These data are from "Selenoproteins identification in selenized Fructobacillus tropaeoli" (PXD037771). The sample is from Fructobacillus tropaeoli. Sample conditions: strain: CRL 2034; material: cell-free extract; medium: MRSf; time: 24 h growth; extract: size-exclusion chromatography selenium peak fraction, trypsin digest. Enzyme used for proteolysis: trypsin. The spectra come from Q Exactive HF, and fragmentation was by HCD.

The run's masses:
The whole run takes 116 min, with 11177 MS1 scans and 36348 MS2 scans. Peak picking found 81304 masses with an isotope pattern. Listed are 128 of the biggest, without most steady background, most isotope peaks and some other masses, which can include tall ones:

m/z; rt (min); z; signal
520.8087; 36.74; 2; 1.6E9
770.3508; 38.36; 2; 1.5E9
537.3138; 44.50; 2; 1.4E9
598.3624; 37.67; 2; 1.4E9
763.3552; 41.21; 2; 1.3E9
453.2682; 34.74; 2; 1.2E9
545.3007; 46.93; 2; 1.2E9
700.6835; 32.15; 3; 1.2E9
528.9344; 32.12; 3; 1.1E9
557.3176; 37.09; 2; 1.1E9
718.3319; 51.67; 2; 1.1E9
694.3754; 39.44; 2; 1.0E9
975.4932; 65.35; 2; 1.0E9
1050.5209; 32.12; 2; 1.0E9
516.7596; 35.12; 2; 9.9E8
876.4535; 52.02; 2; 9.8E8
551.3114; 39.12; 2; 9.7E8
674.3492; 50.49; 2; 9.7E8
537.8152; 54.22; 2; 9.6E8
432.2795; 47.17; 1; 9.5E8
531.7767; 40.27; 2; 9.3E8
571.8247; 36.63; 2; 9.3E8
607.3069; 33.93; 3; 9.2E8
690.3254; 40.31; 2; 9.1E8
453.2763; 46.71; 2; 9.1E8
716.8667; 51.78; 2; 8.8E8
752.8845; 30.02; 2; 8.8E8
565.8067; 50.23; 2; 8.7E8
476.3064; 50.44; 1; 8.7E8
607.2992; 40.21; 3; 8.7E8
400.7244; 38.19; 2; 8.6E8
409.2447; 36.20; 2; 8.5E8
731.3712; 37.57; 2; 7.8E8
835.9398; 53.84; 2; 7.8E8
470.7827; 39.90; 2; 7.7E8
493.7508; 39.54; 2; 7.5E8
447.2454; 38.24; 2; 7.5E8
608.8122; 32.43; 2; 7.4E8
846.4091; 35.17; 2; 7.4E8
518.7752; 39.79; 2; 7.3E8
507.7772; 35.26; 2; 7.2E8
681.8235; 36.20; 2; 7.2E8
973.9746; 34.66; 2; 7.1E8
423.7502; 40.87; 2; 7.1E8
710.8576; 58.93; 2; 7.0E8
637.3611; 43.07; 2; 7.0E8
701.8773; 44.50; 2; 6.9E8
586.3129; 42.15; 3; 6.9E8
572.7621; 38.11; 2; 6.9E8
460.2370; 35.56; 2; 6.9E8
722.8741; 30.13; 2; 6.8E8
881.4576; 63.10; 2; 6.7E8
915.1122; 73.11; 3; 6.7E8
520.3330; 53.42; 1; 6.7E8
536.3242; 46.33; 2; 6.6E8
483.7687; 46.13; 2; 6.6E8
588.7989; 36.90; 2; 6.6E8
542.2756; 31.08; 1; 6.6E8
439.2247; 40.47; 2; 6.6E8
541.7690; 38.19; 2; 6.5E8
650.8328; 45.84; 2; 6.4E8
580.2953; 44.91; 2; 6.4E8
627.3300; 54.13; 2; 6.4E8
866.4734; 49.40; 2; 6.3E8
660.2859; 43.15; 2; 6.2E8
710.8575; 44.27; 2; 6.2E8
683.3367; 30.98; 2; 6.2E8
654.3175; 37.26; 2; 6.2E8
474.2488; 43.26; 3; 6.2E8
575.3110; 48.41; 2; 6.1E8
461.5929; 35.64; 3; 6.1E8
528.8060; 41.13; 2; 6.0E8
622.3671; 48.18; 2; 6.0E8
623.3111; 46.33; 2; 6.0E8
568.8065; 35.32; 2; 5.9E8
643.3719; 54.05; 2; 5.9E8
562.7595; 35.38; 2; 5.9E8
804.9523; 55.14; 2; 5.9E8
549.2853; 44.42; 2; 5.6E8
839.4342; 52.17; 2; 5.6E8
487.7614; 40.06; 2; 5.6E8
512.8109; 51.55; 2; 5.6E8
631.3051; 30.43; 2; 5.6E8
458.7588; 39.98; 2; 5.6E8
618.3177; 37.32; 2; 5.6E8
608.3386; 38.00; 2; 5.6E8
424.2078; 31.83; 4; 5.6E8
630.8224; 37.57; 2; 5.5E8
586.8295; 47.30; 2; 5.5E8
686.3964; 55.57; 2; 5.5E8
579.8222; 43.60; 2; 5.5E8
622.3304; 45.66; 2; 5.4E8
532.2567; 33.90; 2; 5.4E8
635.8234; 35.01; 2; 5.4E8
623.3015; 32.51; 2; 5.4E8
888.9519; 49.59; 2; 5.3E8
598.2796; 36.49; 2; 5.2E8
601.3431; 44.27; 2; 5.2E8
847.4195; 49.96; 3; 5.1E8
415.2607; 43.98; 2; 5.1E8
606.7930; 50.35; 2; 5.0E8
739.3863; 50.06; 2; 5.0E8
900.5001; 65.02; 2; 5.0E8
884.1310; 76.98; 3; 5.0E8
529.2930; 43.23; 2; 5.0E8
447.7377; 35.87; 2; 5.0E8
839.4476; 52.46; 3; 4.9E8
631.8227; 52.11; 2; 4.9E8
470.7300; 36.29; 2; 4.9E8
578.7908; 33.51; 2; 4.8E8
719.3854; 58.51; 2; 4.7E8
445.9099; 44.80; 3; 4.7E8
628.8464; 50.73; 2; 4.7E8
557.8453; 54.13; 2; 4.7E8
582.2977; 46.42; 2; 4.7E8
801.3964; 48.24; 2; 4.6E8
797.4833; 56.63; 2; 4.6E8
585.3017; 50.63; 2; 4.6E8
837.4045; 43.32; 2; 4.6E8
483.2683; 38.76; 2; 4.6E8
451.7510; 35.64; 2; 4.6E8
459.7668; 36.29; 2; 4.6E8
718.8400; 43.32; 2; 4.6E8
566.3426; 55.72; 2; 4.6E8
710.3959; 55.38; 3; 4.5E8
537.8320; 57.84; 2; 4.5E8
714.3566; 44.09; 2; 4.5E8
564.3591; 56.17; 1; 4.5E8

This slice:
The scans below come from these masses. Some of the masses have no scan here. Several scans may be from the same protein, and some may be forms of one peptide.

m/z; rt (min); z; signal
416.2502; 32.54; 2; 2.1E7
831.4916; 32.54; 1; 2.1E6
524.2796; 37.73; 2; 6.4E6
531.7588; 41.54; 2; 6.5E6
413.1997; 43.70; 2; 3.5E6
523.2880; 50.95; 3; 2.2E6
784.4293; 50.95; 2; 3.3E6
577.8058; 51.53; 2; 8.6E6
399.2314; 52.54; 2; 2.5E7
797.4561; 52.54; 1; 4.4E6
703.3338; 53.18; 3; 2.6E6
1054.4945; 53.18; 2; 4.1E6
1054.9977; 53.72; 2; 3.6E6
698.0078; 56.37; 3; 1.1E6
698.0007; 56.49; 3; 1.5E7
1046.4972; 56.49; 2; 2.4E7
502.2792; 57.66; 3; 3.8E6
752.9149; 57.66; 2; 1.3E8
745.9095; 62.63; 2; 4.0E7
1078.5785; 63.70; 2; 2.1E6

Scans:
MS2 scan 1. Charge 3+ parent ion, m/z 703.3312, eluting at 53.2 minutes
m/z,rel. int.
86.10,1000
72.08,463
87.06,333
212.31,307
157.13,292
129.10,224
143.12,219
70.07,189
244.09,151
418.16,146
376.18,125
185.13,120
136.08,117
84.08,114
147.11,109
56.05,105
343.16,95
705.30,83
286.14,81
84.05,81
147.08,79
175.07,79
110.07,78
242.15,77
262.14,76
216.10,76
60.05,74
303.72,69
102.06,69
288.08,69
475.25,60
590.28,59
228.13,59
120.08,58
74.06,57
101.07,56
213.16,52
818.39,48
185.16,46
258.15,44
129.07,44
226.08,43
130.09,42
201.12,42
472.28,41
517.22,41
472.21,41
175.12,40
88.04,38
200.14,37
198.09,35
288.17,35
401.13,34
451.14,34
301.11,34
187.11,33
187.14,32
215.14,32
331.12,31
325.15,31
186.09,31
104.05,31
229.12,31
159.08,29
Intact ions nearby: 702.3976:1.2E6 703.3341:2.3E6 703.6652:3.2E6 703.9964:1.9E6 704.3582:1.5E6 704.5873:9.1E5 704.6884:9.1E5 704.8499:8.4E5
Best hit: SSNEVLANTNM[Oxidation]LLDDVNDK
Confidence: near certain
Source protein: Contains an MCP-like domain (FTRO_0060140, A0A3F3HA42)
Fragment annotation: {"60.05": "a(1)", "72.08": "imm V", "74.06": "y(1)++", "84.05": "imm E-H2O", "84.08": "imm K-NH3", "86.10": "imm L/I", "87.06": "imm N", "88.04": "imm D", "102.06": "imm E", "104.05": "imm M", "129.10": "y(1)-H2O", "130.09": "y(1)-NH3", "147.08": "a(2)", "147.11": "y(1)", "157.13": "internal LA-CO", "175.07": "b(2)", "185.13": "internal LA", "185.16": "internal VL-CO", "186.09": "internal AN", "198.09": "internal NT-H2O", "201.12": "internal EV-CO", "213.16": "internal VL", "216.10": "internal NT", "226.08": "internal NE-H2O", "229.12": "internal EV", "244.09": "internal NE", "262.14": "y(2)", "325.15": "internal NEV-H2O", "331.12": "internal SNE", "343.16": "internal NEV", "376.18": "y(3)", "401.13": "b(4)-NH3", "418.16": "b(4)", "475.25": "y(4)", "517.22": "b(5)", "590.28": "y(5)", "705.30": "y(6)", "818.39": "y(7)"}

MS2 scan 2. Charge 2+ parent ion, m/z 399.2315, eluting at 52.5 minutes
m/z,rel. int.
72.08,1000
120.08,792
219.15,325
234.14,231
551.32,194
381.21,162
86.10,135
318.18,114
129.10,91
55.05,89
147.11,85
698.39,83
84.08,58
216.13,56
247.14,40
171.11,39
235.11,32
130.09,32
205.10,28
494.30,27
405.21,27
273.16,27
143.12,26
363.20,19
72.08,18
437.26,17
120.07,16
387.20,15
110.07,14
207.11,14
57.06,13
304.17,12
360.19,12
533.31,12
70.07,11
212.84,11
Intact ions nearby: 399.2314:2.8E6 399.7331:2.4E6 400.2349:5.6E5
Best hit: VFGLFSK
Confidence: near certain
Source protein: Contains an MCP-like domain (FTRO_0060140, A0A3F3HA42)
Fragment annotation: {"72.08": "imm V", "84.08": "imm K-NH3", "86.10": "imm L/I", "120.08": "imm F", "129.10": "y(1)-H2O", "130.09": "y(1)-NH3", "143.12": "internal GL-CO", "147.11": "y(1)", "171.11": "internal GL", "205.10": "internal FG", "207.11": "internal FS-CO", "216.13": "y(2)-H2O", "219.15": "a(2)", "234.14": "y(2)", "235.11": "internal FS", "247.14": "b(2)", "304.17": "b(3)", "318.18": "internal FGL", "363.20": "y(3)-H2O", "381.21": "y(3)", "405.21": "internal GLFS", "494.30": "y(4)", "533.31": "y(5)-H2O", "551.32": "y(5)", "698.39": "y(6)"}

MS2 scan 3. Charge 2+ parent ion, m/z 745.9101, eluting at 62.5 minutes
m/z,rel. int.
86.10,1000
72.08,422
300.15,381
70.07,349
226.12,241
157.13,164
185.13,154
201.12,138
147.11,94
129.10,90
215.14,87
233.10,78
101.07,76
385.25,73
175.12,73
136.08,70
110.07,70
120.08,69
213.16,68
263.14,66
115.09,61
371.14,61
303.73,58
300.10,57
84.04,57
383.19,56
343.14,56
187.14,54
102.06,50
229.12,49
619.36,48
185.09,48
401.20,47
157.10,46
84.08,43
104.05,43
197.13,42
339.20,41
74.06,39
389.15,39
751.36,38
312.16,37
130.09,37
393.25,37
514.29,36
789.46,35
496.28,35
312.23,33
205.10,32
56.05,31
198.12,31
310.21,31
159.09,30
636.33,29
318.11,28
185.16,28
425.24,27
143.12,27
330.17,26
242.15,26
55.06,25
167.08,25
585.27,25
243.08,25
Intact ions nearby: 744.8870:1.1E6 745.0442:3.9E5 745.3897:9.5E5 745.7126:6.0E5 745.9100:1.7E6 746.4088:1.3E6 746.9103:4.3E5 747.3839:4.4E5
Best hit: unknown

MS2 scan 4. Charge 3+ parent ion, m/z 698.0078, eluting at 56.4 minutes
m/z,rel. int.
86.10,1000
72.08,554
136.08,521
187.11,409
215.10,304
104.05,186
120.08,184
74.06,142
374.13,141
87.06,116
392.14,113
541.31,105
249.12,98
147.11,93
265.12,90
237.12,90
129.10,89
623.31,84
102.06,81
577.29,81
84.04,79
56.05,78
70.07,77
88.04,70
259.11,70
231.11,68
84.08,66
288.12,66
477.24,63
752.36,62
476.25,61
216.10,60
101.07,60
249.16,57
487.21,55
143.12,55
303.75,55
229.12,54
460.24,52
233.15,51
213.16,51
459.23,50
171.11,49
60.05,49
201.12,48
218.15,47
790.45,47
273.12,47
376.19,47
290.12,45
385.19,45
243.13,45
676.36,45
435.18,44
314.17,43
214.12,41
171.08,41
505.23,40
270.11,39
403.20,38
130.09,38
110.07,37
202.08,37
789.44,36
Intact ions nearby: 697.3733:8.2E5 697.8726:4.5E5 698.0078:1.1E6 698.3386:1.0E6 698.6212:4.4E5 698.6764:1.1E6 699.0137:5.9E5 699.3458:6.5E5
Best hit: no confident match

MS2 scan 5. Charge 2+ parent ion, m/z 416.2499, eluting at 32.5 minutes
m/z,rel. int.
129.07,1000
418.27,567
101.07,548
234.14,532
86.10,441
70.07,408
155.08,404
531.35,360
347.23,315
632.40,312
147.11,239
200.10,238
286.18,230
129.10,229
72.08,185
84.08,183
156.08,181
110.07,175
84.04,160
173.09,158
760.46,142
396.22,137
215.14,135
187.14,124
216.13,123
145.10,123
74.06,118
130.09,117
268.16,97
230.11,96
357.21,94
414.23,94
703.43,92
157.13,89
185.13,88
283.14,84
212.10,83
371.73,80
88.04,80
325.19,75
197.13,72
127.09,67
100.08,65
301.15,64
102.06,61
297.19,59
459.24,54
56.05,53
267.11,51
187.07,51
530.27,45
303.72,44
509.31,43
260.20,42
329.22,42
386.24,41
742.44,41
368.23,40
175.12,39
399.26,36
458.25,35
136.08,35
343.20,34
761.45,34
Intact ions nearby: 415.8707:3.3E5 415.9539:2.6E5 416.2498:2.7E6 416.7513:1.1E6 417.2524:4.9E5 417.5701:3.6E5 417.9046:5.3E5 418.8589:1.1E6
Best hit: AGATLALSK
Confidence: near certain
Source protein: Contains an MCP-like domain (FTRO_0060140, A0A3F3HA42)
Fragment annotation: {"74.06": "imm T", "84.08": "imm K-NH3", "86.10": "imm L/I", "101.07": "a(2)", "129.07": "b(2)", "129.10": "y(1)-H2O", "130.09": "y(1)-NH3", "145.10": "internal AT-CO", "147.11": "y(1)", "155.08": "internal AT-H2O", "157.13": "internal LA-CO", "173.09": "internal AT", "185.13": "internal LA", "187.14": "internal TL-CO", "197.13": "internal TL-H2O", "200.10": "b(3)", "212.10": "internal GAT-H2O", "215.14": "internal TL", "216.13": "y(2)-H2O", "230.11": "internal GAT", "234.14": "y(2)", "268.16": "internal ATL-H2O", "283.14": "b(4)-H2O", "286.18": "internal ATL", "301.15": "b(4)", "329.22": "y(3)-H2O", "347.23": "y(3)", "357.21": "internal ATLA", "371.73": "y(8)-H2O++", "386.24": "a(5)", "396.22": "b(5)-H2O", "399.26": "internal TLAL", "414.23": "b(5)", "418.27": "y(4)", "531.35": "y(5)", "632.40": "y(6)", "703.43": "y(7)", "742.44": "y(8)-H2O", "760.46": "y(8)"}

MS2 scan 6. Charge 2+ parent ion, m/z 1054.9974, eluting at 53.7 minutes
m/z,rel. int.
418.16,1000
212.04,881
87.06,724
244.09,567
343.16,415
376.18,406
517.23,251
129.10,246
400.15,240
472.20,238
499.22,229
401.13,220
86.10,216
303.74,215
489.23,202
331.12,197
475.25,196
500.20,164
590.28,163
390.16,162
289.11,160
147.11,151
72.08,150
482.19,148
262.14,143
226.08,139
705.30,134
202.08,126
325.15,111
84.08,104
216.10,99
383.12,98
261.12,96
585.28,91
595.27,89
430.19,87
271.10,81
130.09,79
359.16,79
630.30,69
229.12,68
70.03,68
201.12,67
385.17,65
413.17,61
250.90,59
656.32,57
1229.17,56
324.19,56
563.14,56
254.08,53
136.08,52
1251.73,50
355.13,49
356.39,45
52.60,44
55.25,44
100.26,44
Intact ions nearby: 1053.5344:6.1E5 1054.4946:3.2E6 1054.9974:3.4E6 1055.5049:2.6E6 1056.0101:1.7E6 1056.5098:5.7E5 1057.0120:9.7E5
Best hit: SSNEVLANTNM[Oxidation]LLDDVNDK with an M+1 precursor
Confidence: near certain
Source protein: Contains an MCP-like domain (FTRO_0060140, A0A3F3HA42)
Fragment annotation: {"72.08": "imm V", "84.08": "imm K-NH3", "86.10": "imm L/I", "87.06": "imm N", "129.10": "y(1)-H2O", "130.09": "y(1)-NH3", "147.11": "y(1)", "201.12": "internal EV-CO", "202.08": "internal SN", "216.10": "internal NT", "226.08": "internal NE-H2O", "229.12": "internal EV", "244.09": "internal NE", "261.12": "a(3)", "262.14": "y(2)", "271.10": "b(3)-H2O", "289.11": "b(3)", "325.15": "internal NEV-H2O", "331.12": "internal SNE", "343.16": "internal NEV", "359.16": "y(3)-NH3", "376.18": "y(3)", "390.16": "a(4)", "400.15": "b(4)-H2O", "401.13": "b(4)-NH3", "418.16": "b(4)", "430.19": "internal SNEV", "475.25": "y(4)", "489.23": "a(5)", "499.22": "b(5)-H2O", "500.20": "b(5)-NH3", "517.23": "b(5)", "590.28": "y(5)", "630.30": "b(6)", "705.30": "y(6)"}

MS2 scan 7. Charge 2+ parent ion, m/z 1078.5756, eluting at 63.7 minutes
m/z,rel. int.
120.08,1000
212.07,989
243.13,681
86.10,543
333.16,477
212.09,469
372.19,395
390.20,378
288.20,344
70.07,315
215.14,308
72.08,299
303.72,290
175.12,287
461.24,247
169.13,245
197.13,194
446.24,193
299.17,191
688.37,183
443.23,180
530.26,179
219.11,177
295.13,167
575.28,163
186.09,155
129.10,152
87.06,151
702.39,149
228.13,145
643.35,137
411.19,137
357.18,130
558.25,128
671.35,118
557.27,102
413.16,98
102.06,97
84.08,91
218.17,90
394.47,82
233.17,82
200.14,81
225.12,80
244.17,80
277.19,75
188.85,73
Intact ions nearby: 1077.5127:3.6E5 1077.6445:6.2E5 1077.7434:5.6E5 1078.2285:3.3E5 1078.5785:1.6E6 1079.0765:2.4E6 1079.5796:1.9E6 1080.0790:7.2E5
Best hit: no confident match

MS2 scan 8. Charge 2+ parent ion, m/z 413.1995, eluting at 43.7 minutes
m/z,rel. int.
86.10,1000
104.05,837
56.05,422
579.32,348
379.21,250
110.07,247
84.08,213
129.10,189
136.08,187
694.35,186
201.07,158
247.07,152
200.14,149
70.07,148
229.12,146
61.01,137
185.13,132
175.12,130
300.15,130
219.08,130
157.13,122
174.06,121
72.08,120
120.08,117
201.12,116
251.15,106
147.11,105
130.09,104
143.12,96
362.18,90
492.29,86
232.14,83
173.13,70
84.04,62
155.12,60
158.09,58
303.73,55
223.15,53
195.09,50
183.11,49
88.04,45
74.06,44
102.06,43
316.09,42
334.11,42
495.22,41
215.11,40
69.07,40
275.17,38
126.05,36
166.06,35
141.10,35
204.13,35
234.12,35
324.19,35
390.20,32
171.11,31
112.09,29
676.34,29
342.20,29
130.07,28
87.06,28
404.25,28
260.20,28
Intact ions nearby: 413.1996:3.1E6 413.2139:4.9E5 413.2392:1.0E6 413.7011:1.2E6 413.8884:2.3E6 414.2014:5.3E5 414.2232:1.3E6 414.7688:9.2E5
Best hit: MDSLFGR
Confidence: near certain
Source protein: Uncharacterized membrane protein (R53137_KAKDMLNK_01294, A0ABN9Z1N0)
Fragment annotation: {"86.10": "imm L/I", "88.04": "imm D", "104.05": "imm M", "112.09": "imm R-NH3", "120.08": "imm F", "158.09": "y(1)-NH3", "173.13": "internal SL-CO", "175.12": "y(1)", "183.11": "internal SL-H2O", "201.12": "internal SL", "215.11": "y(2)-NH3", "219.08": "a(2)", "232.14": "y(2)", "247.07": "b(2)", "316.09": "b(3)-H2O", "334.11": "b(3)", "362.18": "y(3)-NH3", "379.21": "y(3)", "492.29": "y(4)", "579.32": "y(5)", "676.34": "y(6)-H2O", "694.35": "y(6)"}

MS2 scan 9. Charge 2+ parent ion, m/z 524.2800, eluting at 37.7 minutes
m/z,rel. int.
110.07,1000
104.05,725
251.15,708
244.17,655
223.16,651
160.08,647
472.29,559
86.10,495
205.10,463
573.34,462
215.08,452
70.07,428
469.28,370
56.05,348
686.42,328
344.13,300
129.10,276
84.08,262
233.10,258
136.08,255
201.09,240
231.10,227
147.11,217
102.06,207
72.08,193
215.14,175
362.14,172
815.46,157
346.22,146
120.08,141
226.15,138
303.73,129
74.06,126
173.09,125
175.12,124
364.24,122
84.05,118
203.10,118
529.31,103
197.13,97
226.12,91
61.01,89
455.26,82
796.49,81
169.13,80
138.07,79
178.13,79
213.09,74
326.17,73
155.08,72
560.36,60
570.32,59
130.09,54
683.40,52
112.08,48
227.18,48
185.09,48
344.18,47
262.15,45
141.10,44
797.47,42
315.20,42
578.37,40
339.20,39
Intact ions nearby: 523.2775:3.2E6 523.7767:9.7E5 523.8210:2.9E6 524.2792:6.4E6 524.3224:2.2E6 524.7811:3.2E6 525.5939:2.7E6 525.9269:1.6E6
Best hit: MTEITPISR
Confidence: near certain
Source protein: Uncharacterized membrane protein (R53137_KAKDMLNK_01294, A0ABN9Z1N0)
Fragment annotation: {"70.07": "imm P", "74.06": "imm T", "84.05": "imm E-H2O", "86.10": "imm L/I", "102.06": "imm E", "104.05": "imm M", "175.12": "y(1)", "205.10": "a(2)", "215.08": "b(2)-H2O", "233.10": "b(2)", "262.15": "y(2)", "344.13": "b(3)-H2O", "362.14": "b(3)", "455.26": "y(4)-NH3", "472.29": "y(4)", "573.34": "y(5)", "686.42": "y(6)", "815.46": "y(7)"}

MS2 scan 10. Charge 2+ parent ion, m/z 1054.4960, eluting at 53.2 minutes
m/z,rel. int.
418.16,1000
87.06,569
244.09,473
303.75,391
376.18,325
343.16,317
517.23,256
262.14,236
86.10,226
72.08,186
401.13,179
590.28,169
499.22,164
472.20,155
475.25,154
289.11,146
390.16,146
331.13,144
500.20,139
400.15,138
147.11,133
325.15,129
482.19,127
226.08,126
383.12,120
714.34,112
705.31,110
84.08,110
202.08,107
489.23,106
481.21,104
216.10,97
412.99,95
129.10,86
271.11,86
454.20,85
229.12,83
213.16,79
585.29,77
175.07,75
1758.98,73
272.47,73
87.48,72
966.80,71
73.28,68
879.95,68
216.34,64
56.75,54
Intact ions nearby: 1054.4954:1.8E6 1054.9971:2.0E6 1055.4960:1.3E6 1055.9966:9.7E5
The same neutral mass as scan 1, at another charge and at about the same time. The peaks in common include that scan's b(4), b(5), y(1), y(2), y(3), y(4), y(5) and y(6).
Best hit: SSNEVLANTNM[Oxidation]LLDDVNDK
Confidence: near certain
Source protein: Contains an MCP-like domain (FTRO_0060140, A0A3F3HA42)
Fragment annotation: {"72.08": "imm V", "84.08": "imm K-NH3", "86.10": "imm L/I", "87.06": "imm N", "129.10": "y(1)-H2O", "147.11": "y(1)", "175.07": "b(2)", "202.08": "internal SN", "213.16": "internal VL", "216.10": "internal NT", "226.08": "internal NE-H2O", "229.12": "internal EV", "244.09": "internal NE", "262.14": "y(2)", "271.11": "b(3)-H2O", "289.11": "b(3)", "325.15": "internal NEV-H2O", "331.13": "internal SNE", "343.16": "internal NEV", "376.18": "y(3)", "390.16": "a(4)", "400.15": "b(4)-H2O", "401.13": "b(4)-NH3", "418.16": "b(4)", "475.25": "y(4)", "489.23": "a(5)", "499.22": "b(5)-H2O", "500.20": "b(5)-NH3", "517.23": "b(5)", "590.28": "y(5)", "705.31": "y(6)"}

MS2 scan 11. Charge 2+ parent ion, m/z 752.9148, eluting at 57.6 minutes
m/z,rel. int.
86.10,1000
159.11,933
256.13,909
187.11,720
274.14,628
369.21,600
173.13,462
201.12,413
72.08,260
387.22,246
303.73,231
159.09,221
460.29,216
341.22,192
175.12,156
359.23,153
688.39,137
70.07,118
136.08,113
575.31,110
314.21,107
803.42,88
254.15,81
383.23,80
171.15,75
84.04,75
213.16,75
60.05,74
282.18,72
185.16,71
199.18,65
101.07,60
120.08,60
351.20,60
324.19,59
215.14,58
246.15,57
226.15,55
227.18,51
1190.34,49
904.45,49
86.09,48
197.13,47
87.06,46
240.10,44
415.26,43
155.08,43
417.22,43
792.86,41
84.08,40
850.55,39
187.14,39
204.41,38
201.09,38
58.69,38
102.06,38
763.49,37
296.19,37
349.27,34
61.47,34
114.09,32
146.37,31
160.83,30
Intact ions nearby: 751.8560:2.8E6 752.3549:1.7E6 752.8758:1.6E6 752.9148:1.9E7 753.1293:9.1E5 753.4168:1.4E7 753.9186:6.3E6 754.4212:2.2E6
Best hit: SVSILTTDIDTIAR
Confidence: near certain
Source protein: Contains an MCP-like domain (FTRO_0060140, A0A3F3HA42)
Fragment annotation: {"60.05": "a(1)", "72.08": "imm V", "86.10": "imm L/I", "159.11": "a(2)", "173.13": "internal SI-CO", "175.12": "y(1)", "187.11": "b(2)", "187.14": "internal LT-CO", "197.13": "internal LT-H2O", "199.18": "internal IL-CO", "201.12": "internal SI", "215.14": "internal LT", "227.18": "internal IL", "246.15": "y(2)", "256.13": "b(3)-H2O", "274.14": "b(3)", "296.19": "internal SIL-H2O", "314.21": "internal SIL", "359.23": "a(4)", "369.21": "b(4)-H2O", "387.22": "b(4)", "415.26": "internal SILT", "460.29": "y(4)", "575.31": "y(5)", "688.39": "y(6)", "803.42": "y(7)"}

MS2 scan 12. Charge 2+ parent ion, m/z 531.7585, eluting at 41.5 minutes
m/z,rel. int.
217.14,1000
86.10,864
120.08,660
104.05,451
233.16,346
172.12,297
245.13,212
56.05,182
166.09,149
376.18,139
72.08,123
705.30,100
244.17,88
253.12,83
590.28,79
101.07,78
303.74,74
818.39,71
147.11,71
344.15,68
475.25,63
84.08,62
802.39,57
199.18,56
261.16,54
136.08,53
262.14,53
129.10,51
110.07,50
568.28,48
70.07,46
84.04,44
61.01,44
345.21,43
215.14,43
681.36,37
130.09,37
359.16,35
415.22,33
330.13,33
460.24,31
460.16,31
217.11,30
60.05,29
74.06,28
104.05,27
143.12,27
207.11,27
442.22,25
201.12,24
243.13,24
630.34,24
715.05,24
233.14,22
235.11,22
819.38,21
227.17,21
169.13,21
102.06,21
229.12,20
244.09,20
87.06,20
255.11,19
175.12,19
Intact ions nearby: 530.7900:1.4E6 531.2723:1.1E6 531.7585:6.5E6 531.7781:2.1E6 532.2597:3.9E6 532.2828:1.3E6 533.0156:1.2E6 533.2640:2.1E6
Against scan 1, this peptide measures about 1045.47 Da lighter. Recurring here: scan 1's y(1), y(2), y(3), y(4), y(5), y(6) and y(7).
Best hit: MLLDDVNDK
Confidence: near certain
Source protein: Contains an MCP-like domain (FTRO_0060140, A0A3F3HA42)
Fragment annotation: {"72.08": "imm V", "84.08": "imm K-NH3", "86.10": "imm L/I", "87.06": "imm N", "104.05": "imm M", "129.10": "y(1)-H2O", "130.09": "y(1)-NH3", "147.11": "y(1)", "199.18": "internal LL-CO", "201.12": "internal LD-CO", "217.14": "a(2)", "227.17": "internal LL", "229.12": "internal LD", "245.13": "b(2)", "262.14": "y(2)", "330.13": "internal DDV", "344.15": "y(6)-H2O++", "359.16": "y(3)-NH3", "376.18": "y(3)", "475.25": "y(4)", "590.28": "y(5)", "705.30": "y(6)", "818.39": "y(7)"}

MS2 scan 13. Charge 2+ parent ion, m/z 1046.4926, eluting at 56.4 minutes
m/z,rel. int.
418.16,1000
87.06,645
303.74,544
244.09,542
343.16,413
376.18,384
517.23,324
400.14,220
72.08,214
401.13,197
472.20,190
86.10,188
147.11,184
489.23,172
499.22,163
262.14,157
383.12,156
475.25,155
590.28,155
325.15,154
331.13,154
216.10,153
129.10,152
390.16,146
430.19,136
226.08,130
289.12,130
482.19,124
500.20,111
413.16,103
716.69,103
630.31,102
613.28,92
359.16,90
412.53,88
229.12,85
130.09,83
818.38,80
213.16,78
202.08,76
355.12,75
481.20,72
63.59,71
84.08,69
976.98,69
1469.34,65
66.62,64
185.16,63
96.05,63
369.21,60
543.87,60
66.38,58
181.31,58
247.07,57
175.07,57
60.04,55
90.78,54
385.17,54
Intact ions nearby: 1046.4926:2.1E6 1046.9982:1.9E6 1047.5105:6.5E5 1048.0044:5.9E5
Against scan 1, this peptide measures about 16.00 Da lighter. Recurring here: that scan's b(4), b(5), y(1), y(2), y(3), y(4), y(5) and y(7).
Best hit: SSNEVLANTNMLLDDVNDK
Confidence: near certain
Source protein: Contains an MCP-like domain (FTRO_0060140, A0A3F3HA42)
Fragment annotation: {"60.04": "a(1)", "72.08": "imm V", "84.08": "imm K-NH3", "86.10": "imm L/I", "87.06": "imm N", "129.10": "y(1)-H2O", "130.09": "y(1)-NH3", "147.11": "y(1)", "175.07": "b(2)", "185.16": "internal VL-CO", "202.08": "internal SN", "213.16": "internal VL", "216.10": "internal NT", "226.08": "internal NE-H2O", "229.12": "internal EV", "244.09": "internal NE", "262.14": "y(2)", "289.12": "b(3)", "325.15": "internal NEV-H2O", "331.13": "internal SNE", "343.16": "internal NEV", "359.16": "y(3)-NH3", "376.18": "y(3)", "390.16": "a(4)", "400.14": "b(4)-H2O", "401.13": "b(4)-NH3", "418.16": "b(4)", "430.19": "internal SNEV", "475.25": "y(4)", "489.23": "a(5)", "499.22": "b(5)-H2O", "500.20": "b(5)-NH3", "517.23": "b(5)", "590.28": "y(5)", "613.28": "b(6)-NH3", "630.31": "b(6)", "818.38": "y(7)"}

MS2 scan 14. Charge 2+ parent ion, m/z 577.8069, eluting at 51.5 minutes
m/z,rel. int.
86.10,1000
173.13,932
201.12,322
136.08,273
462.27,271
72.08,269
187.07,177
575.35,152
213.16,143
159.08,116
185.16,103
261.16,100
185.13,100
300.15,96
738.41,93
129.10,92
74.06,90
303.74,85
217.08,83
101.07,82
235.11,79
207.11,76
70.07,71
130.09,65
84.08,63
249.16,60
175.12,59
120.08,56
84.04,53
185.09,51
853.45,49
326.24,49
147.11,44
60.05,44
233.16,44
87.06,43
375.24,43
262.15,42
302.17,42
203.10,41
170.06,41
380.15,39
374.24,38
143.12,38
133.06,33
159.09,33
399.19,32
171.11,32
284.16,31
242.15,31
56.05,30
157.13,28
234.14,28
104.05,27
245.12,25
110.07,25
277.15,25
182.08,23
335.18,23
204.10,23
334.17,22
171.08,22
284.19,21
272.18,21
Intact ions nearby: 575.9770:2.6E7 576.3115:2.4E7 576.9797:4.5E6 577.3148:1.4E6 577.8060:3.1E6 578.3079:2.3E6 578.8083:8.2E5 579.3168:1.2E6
Best hit: SLTDYISISR
Confidence: near certain
Source protein: Uncharacterized membrane protein (R53137_KAKDMLNK_01294, A0ABN9Z1N0)
Fragment annotation: {"60.05": "a(1)", "74.06": "imm T", "86.10": "imm L/I", "136.08": "imm Y", "173.13": "a(2)", "175.12": "y(1)", "201.12": "b(2)", "217.08": "internal TD", "245.12": "y(2)-NH3", "249.16": "internal YI-CO", "262.15": "y(2)", "277.15": "internal YI", "284.16": "b(3)-H2O", "302.17": "b(3)", "375.24": "y(3)", "380.15": "internal TDY", "399.19": "b(4)-H2O", "462.27": "y(4)", "575.35": "y(5)", "738.41": "y(6)", "853.45": "y(7)"}

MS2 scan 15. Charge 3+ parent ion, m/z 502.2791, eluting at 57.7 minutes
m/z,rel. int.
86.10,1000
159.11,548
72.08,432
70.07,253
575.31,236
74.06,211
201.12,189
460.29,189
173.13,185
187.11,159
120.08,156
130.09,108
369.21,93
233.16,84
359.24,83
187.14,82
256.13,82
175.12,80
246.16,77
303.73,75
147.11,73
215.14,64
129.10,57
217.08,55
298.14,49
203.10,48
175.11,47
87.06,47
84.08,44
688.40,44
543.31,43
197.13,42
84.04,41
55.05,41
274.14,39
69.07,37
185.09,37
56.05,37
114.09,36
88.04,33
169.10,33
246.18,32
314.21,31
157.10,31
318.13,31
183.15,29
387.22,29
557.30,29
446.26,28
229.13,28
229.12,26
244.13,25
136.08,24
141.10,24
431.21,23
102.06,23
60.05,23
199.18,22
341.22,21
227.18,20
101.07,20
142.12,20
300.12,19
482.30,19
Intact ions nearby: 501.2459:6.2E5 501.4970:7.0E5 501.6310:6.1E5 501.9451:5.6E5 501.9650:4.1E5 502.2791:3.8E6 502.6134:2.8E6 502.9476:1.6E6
The same neutral mass as scan 11, in a different charge state and at about the same time. Recurring here: scan 11's b(2), b(3), b(4), y(2), y(4), y(5) and y(6).
Best hit: SVSILTTDIDTIAR
Confidence: near certain
Source protein: Contains an MCP-like domain (FTRO_0060140, A0A3F3HA42)
Fragment annotation: {"60.05": "a(1)", "72.08": "imm V", "74.06": "imm T", "86.10": "imm L/I", "88.04": "imm D", "159.11": "a(2)", "169.10": "b(2)-H2O", "173.13": "internal SI-CO", "175.11": "internal TT-CO", "185.09": "internal TT-H2O", "187.11": "b(2)", "187.14": "internal LT-CO", "197.13": "internal LT-H2O", "199.18": "internal IL-CO", "201.12": "internal SI", "203.10": "internal TT", "215.14": "internal LT", "217.08": "internal TD", "227.18": "internal IL", "229.13": "y(2)-NH3", "246.16": "y(2)", "256.13": "b(3)-H2O", "274.14": "b(3)", "300.12": "internal TTD-H2O", "314.21": "internal SIL", "318.13": "internal TTD", "359.24": "y(3)", "369.21": "b(4)-H2O", "387.22": "b(4)", "431.21": "internal LTTD", "460.29": "y(4)", "482.30": "b(5)-H2O", "557.30": "y(5)-H2O", "575.31": "y(5)", "688.40": "y(6)"}

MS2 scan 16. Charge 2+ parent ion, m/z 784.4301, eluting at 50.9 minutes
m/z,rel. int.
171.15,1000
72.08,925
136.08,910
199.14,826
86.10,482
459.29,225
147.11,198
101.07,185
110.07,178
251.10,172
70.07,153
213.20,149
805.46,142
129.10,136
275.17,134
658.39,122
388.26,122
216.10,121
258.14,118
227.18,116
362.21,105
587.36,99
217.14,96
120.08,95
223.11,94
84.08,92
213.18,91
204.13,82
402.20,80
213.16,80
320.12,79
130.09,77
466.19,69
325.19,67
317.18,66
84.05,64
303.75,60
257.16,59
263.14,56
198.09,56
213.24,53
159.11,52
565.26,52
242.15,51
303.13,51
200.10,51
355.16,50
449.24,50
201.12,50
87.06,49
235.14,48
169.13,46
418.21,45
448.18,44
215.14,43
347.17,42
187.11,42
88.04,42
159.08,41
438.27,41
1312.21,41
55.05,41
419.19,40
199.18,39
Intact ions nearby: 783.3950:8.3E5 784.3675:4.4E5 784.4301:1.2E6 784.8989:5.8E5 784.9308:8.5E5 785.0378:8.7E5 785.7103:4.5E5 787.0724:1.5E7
Best hit: VVYSSQVFAQALQK
Confidence: near certain
Source protein: Uncharacterized membrane protein (R53137_KAKDMLNK_01294, A0ABN9Z1N0)
Fragment annotation: {"72.08": "imm V", "84.05": "imm Q-NH3", "84.08": "imm K-NH3", "86.10": "imm L/I", "101.07": "imm Q", "120.08": "imm F", "129.10": "y(1)-H2O", "130.09": "y(1)-NH3", "136.08": "imm Y", "147.11": "y(1)", "171.15": "a(2)", "198.09": "internal SQ-H2O", "199.14": "b(2)", "200.10": "internal AQ", "216.10": "internal SQ", "223.11": "internal YS-CO", "235.14": "internal VY-CO", "242.15": "internal LQ", "251.10": "internal YS", "257.16": "y(2)-H2O", "258.14": "y(2)-NH3", "263.14": "internal VY", "275.17": "y(2)", "303.13": "internal SSQ", "347.17": "internal FAQ", "362.21": "b(3)", "388.26": "y(3)", "402.20": "internal SSQV", "418.21": "internal FAQA", "449.24": "b(4)", "459.29": "y(4)", "466.19": "internal YSSQ", "587.36": "y(5)", "658.39": "y(6)", "805.46": "y(7)"}

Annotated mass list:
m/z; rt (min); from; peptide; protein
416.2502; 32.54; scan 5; AGATLALSK; Contains an MCP-like domain (A0A3F3HA42)
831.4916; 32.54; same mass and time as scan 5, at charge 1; AGATLALSK; Contains an MCP-like domain (A0A3F3HA42)
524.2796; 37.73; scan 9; MTEITPISR; Uncharacterized membrane protein (A0ABN9Z1N0)
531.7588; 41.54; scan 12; MLLDDVNDK; Contains an MCP-like domain (A0A3F3HA42)
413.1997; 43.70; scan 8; MDSLFGR; Uncharacterized membrane protein (A0ABN9Z1N0)
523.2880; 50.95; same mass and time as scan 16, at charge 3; VVYSSQVFAQALQK; Uncharacterized membrane protein (A0ABN9Z1N0)
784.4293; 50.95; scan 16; VVYSSQVFAQALQK; Uncharacterized membrane protein (A0ABN9Z1N0)
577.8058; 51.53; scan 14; SLTDYISISR; Uncharacterized membrane protein (A0ABN9Z1N0)
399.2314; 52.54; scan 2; VFGLFSK; Contains an MCP-like domain (A0A3F3HA42)
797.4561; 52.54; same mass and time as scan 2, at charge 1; VFGLFSK; Contains an MCP-like domain (A0A3F3HA42)
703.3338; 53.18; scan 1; SSNEVLANTNM[Oxidation]LLDDVNDK; Contains an MCP-like domain (A0A3F3HA42)
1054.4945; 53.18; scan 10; SSNEVLANTNM[Oxidation]LLDDVNDK; Contains an MCP-like domain (A0A3F3HA42)
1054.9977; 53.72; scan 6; SSNEVLANTNM[Oxidation]LLDDVNDK with an M+1 precursor; Contains an MCP-like domain (A0A3F3HA42)
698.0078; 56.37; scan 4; unknown; -
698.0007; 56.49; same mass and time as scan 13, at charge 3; SSNEVLANTNMLLDDVNDK; Contains an MCP-like domain (A0A3F3HA42)
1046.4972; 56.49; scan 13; SSNEVLANTNMLLDDVNDK; Contains an MCP-like domain (A0A3F3HA42)
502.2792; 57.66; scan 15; SVSILTTDIDTIAR; Contains an MCP-like domain (A0A3F3HA42)
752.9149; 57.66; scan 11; SVSILTTDIDTIAR; Contains an MCP-like domain (A0A3F3HA42)
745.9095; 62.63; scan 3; unknown; -
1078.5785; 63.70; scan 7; unknown; -

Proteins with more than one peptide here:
- Scans 1, 2, 5, 6, 10, 11, 12, 13 and 15: 5 peptides of Contains an MCP-like domain (FTRO_0060140, A0A3F3HA42). These scans cover residues 32-64 and 105-120 of its 124 residues.
- Scans 8, 9, 14 and 16: 4 peptides of Uncharacterized membrane protein (R53137_KAKDMLNK_01294, A0ABN9Z1N0). These scans cover residues 1-9, 157-163, 167-176 and 220-233 of its 236 residues.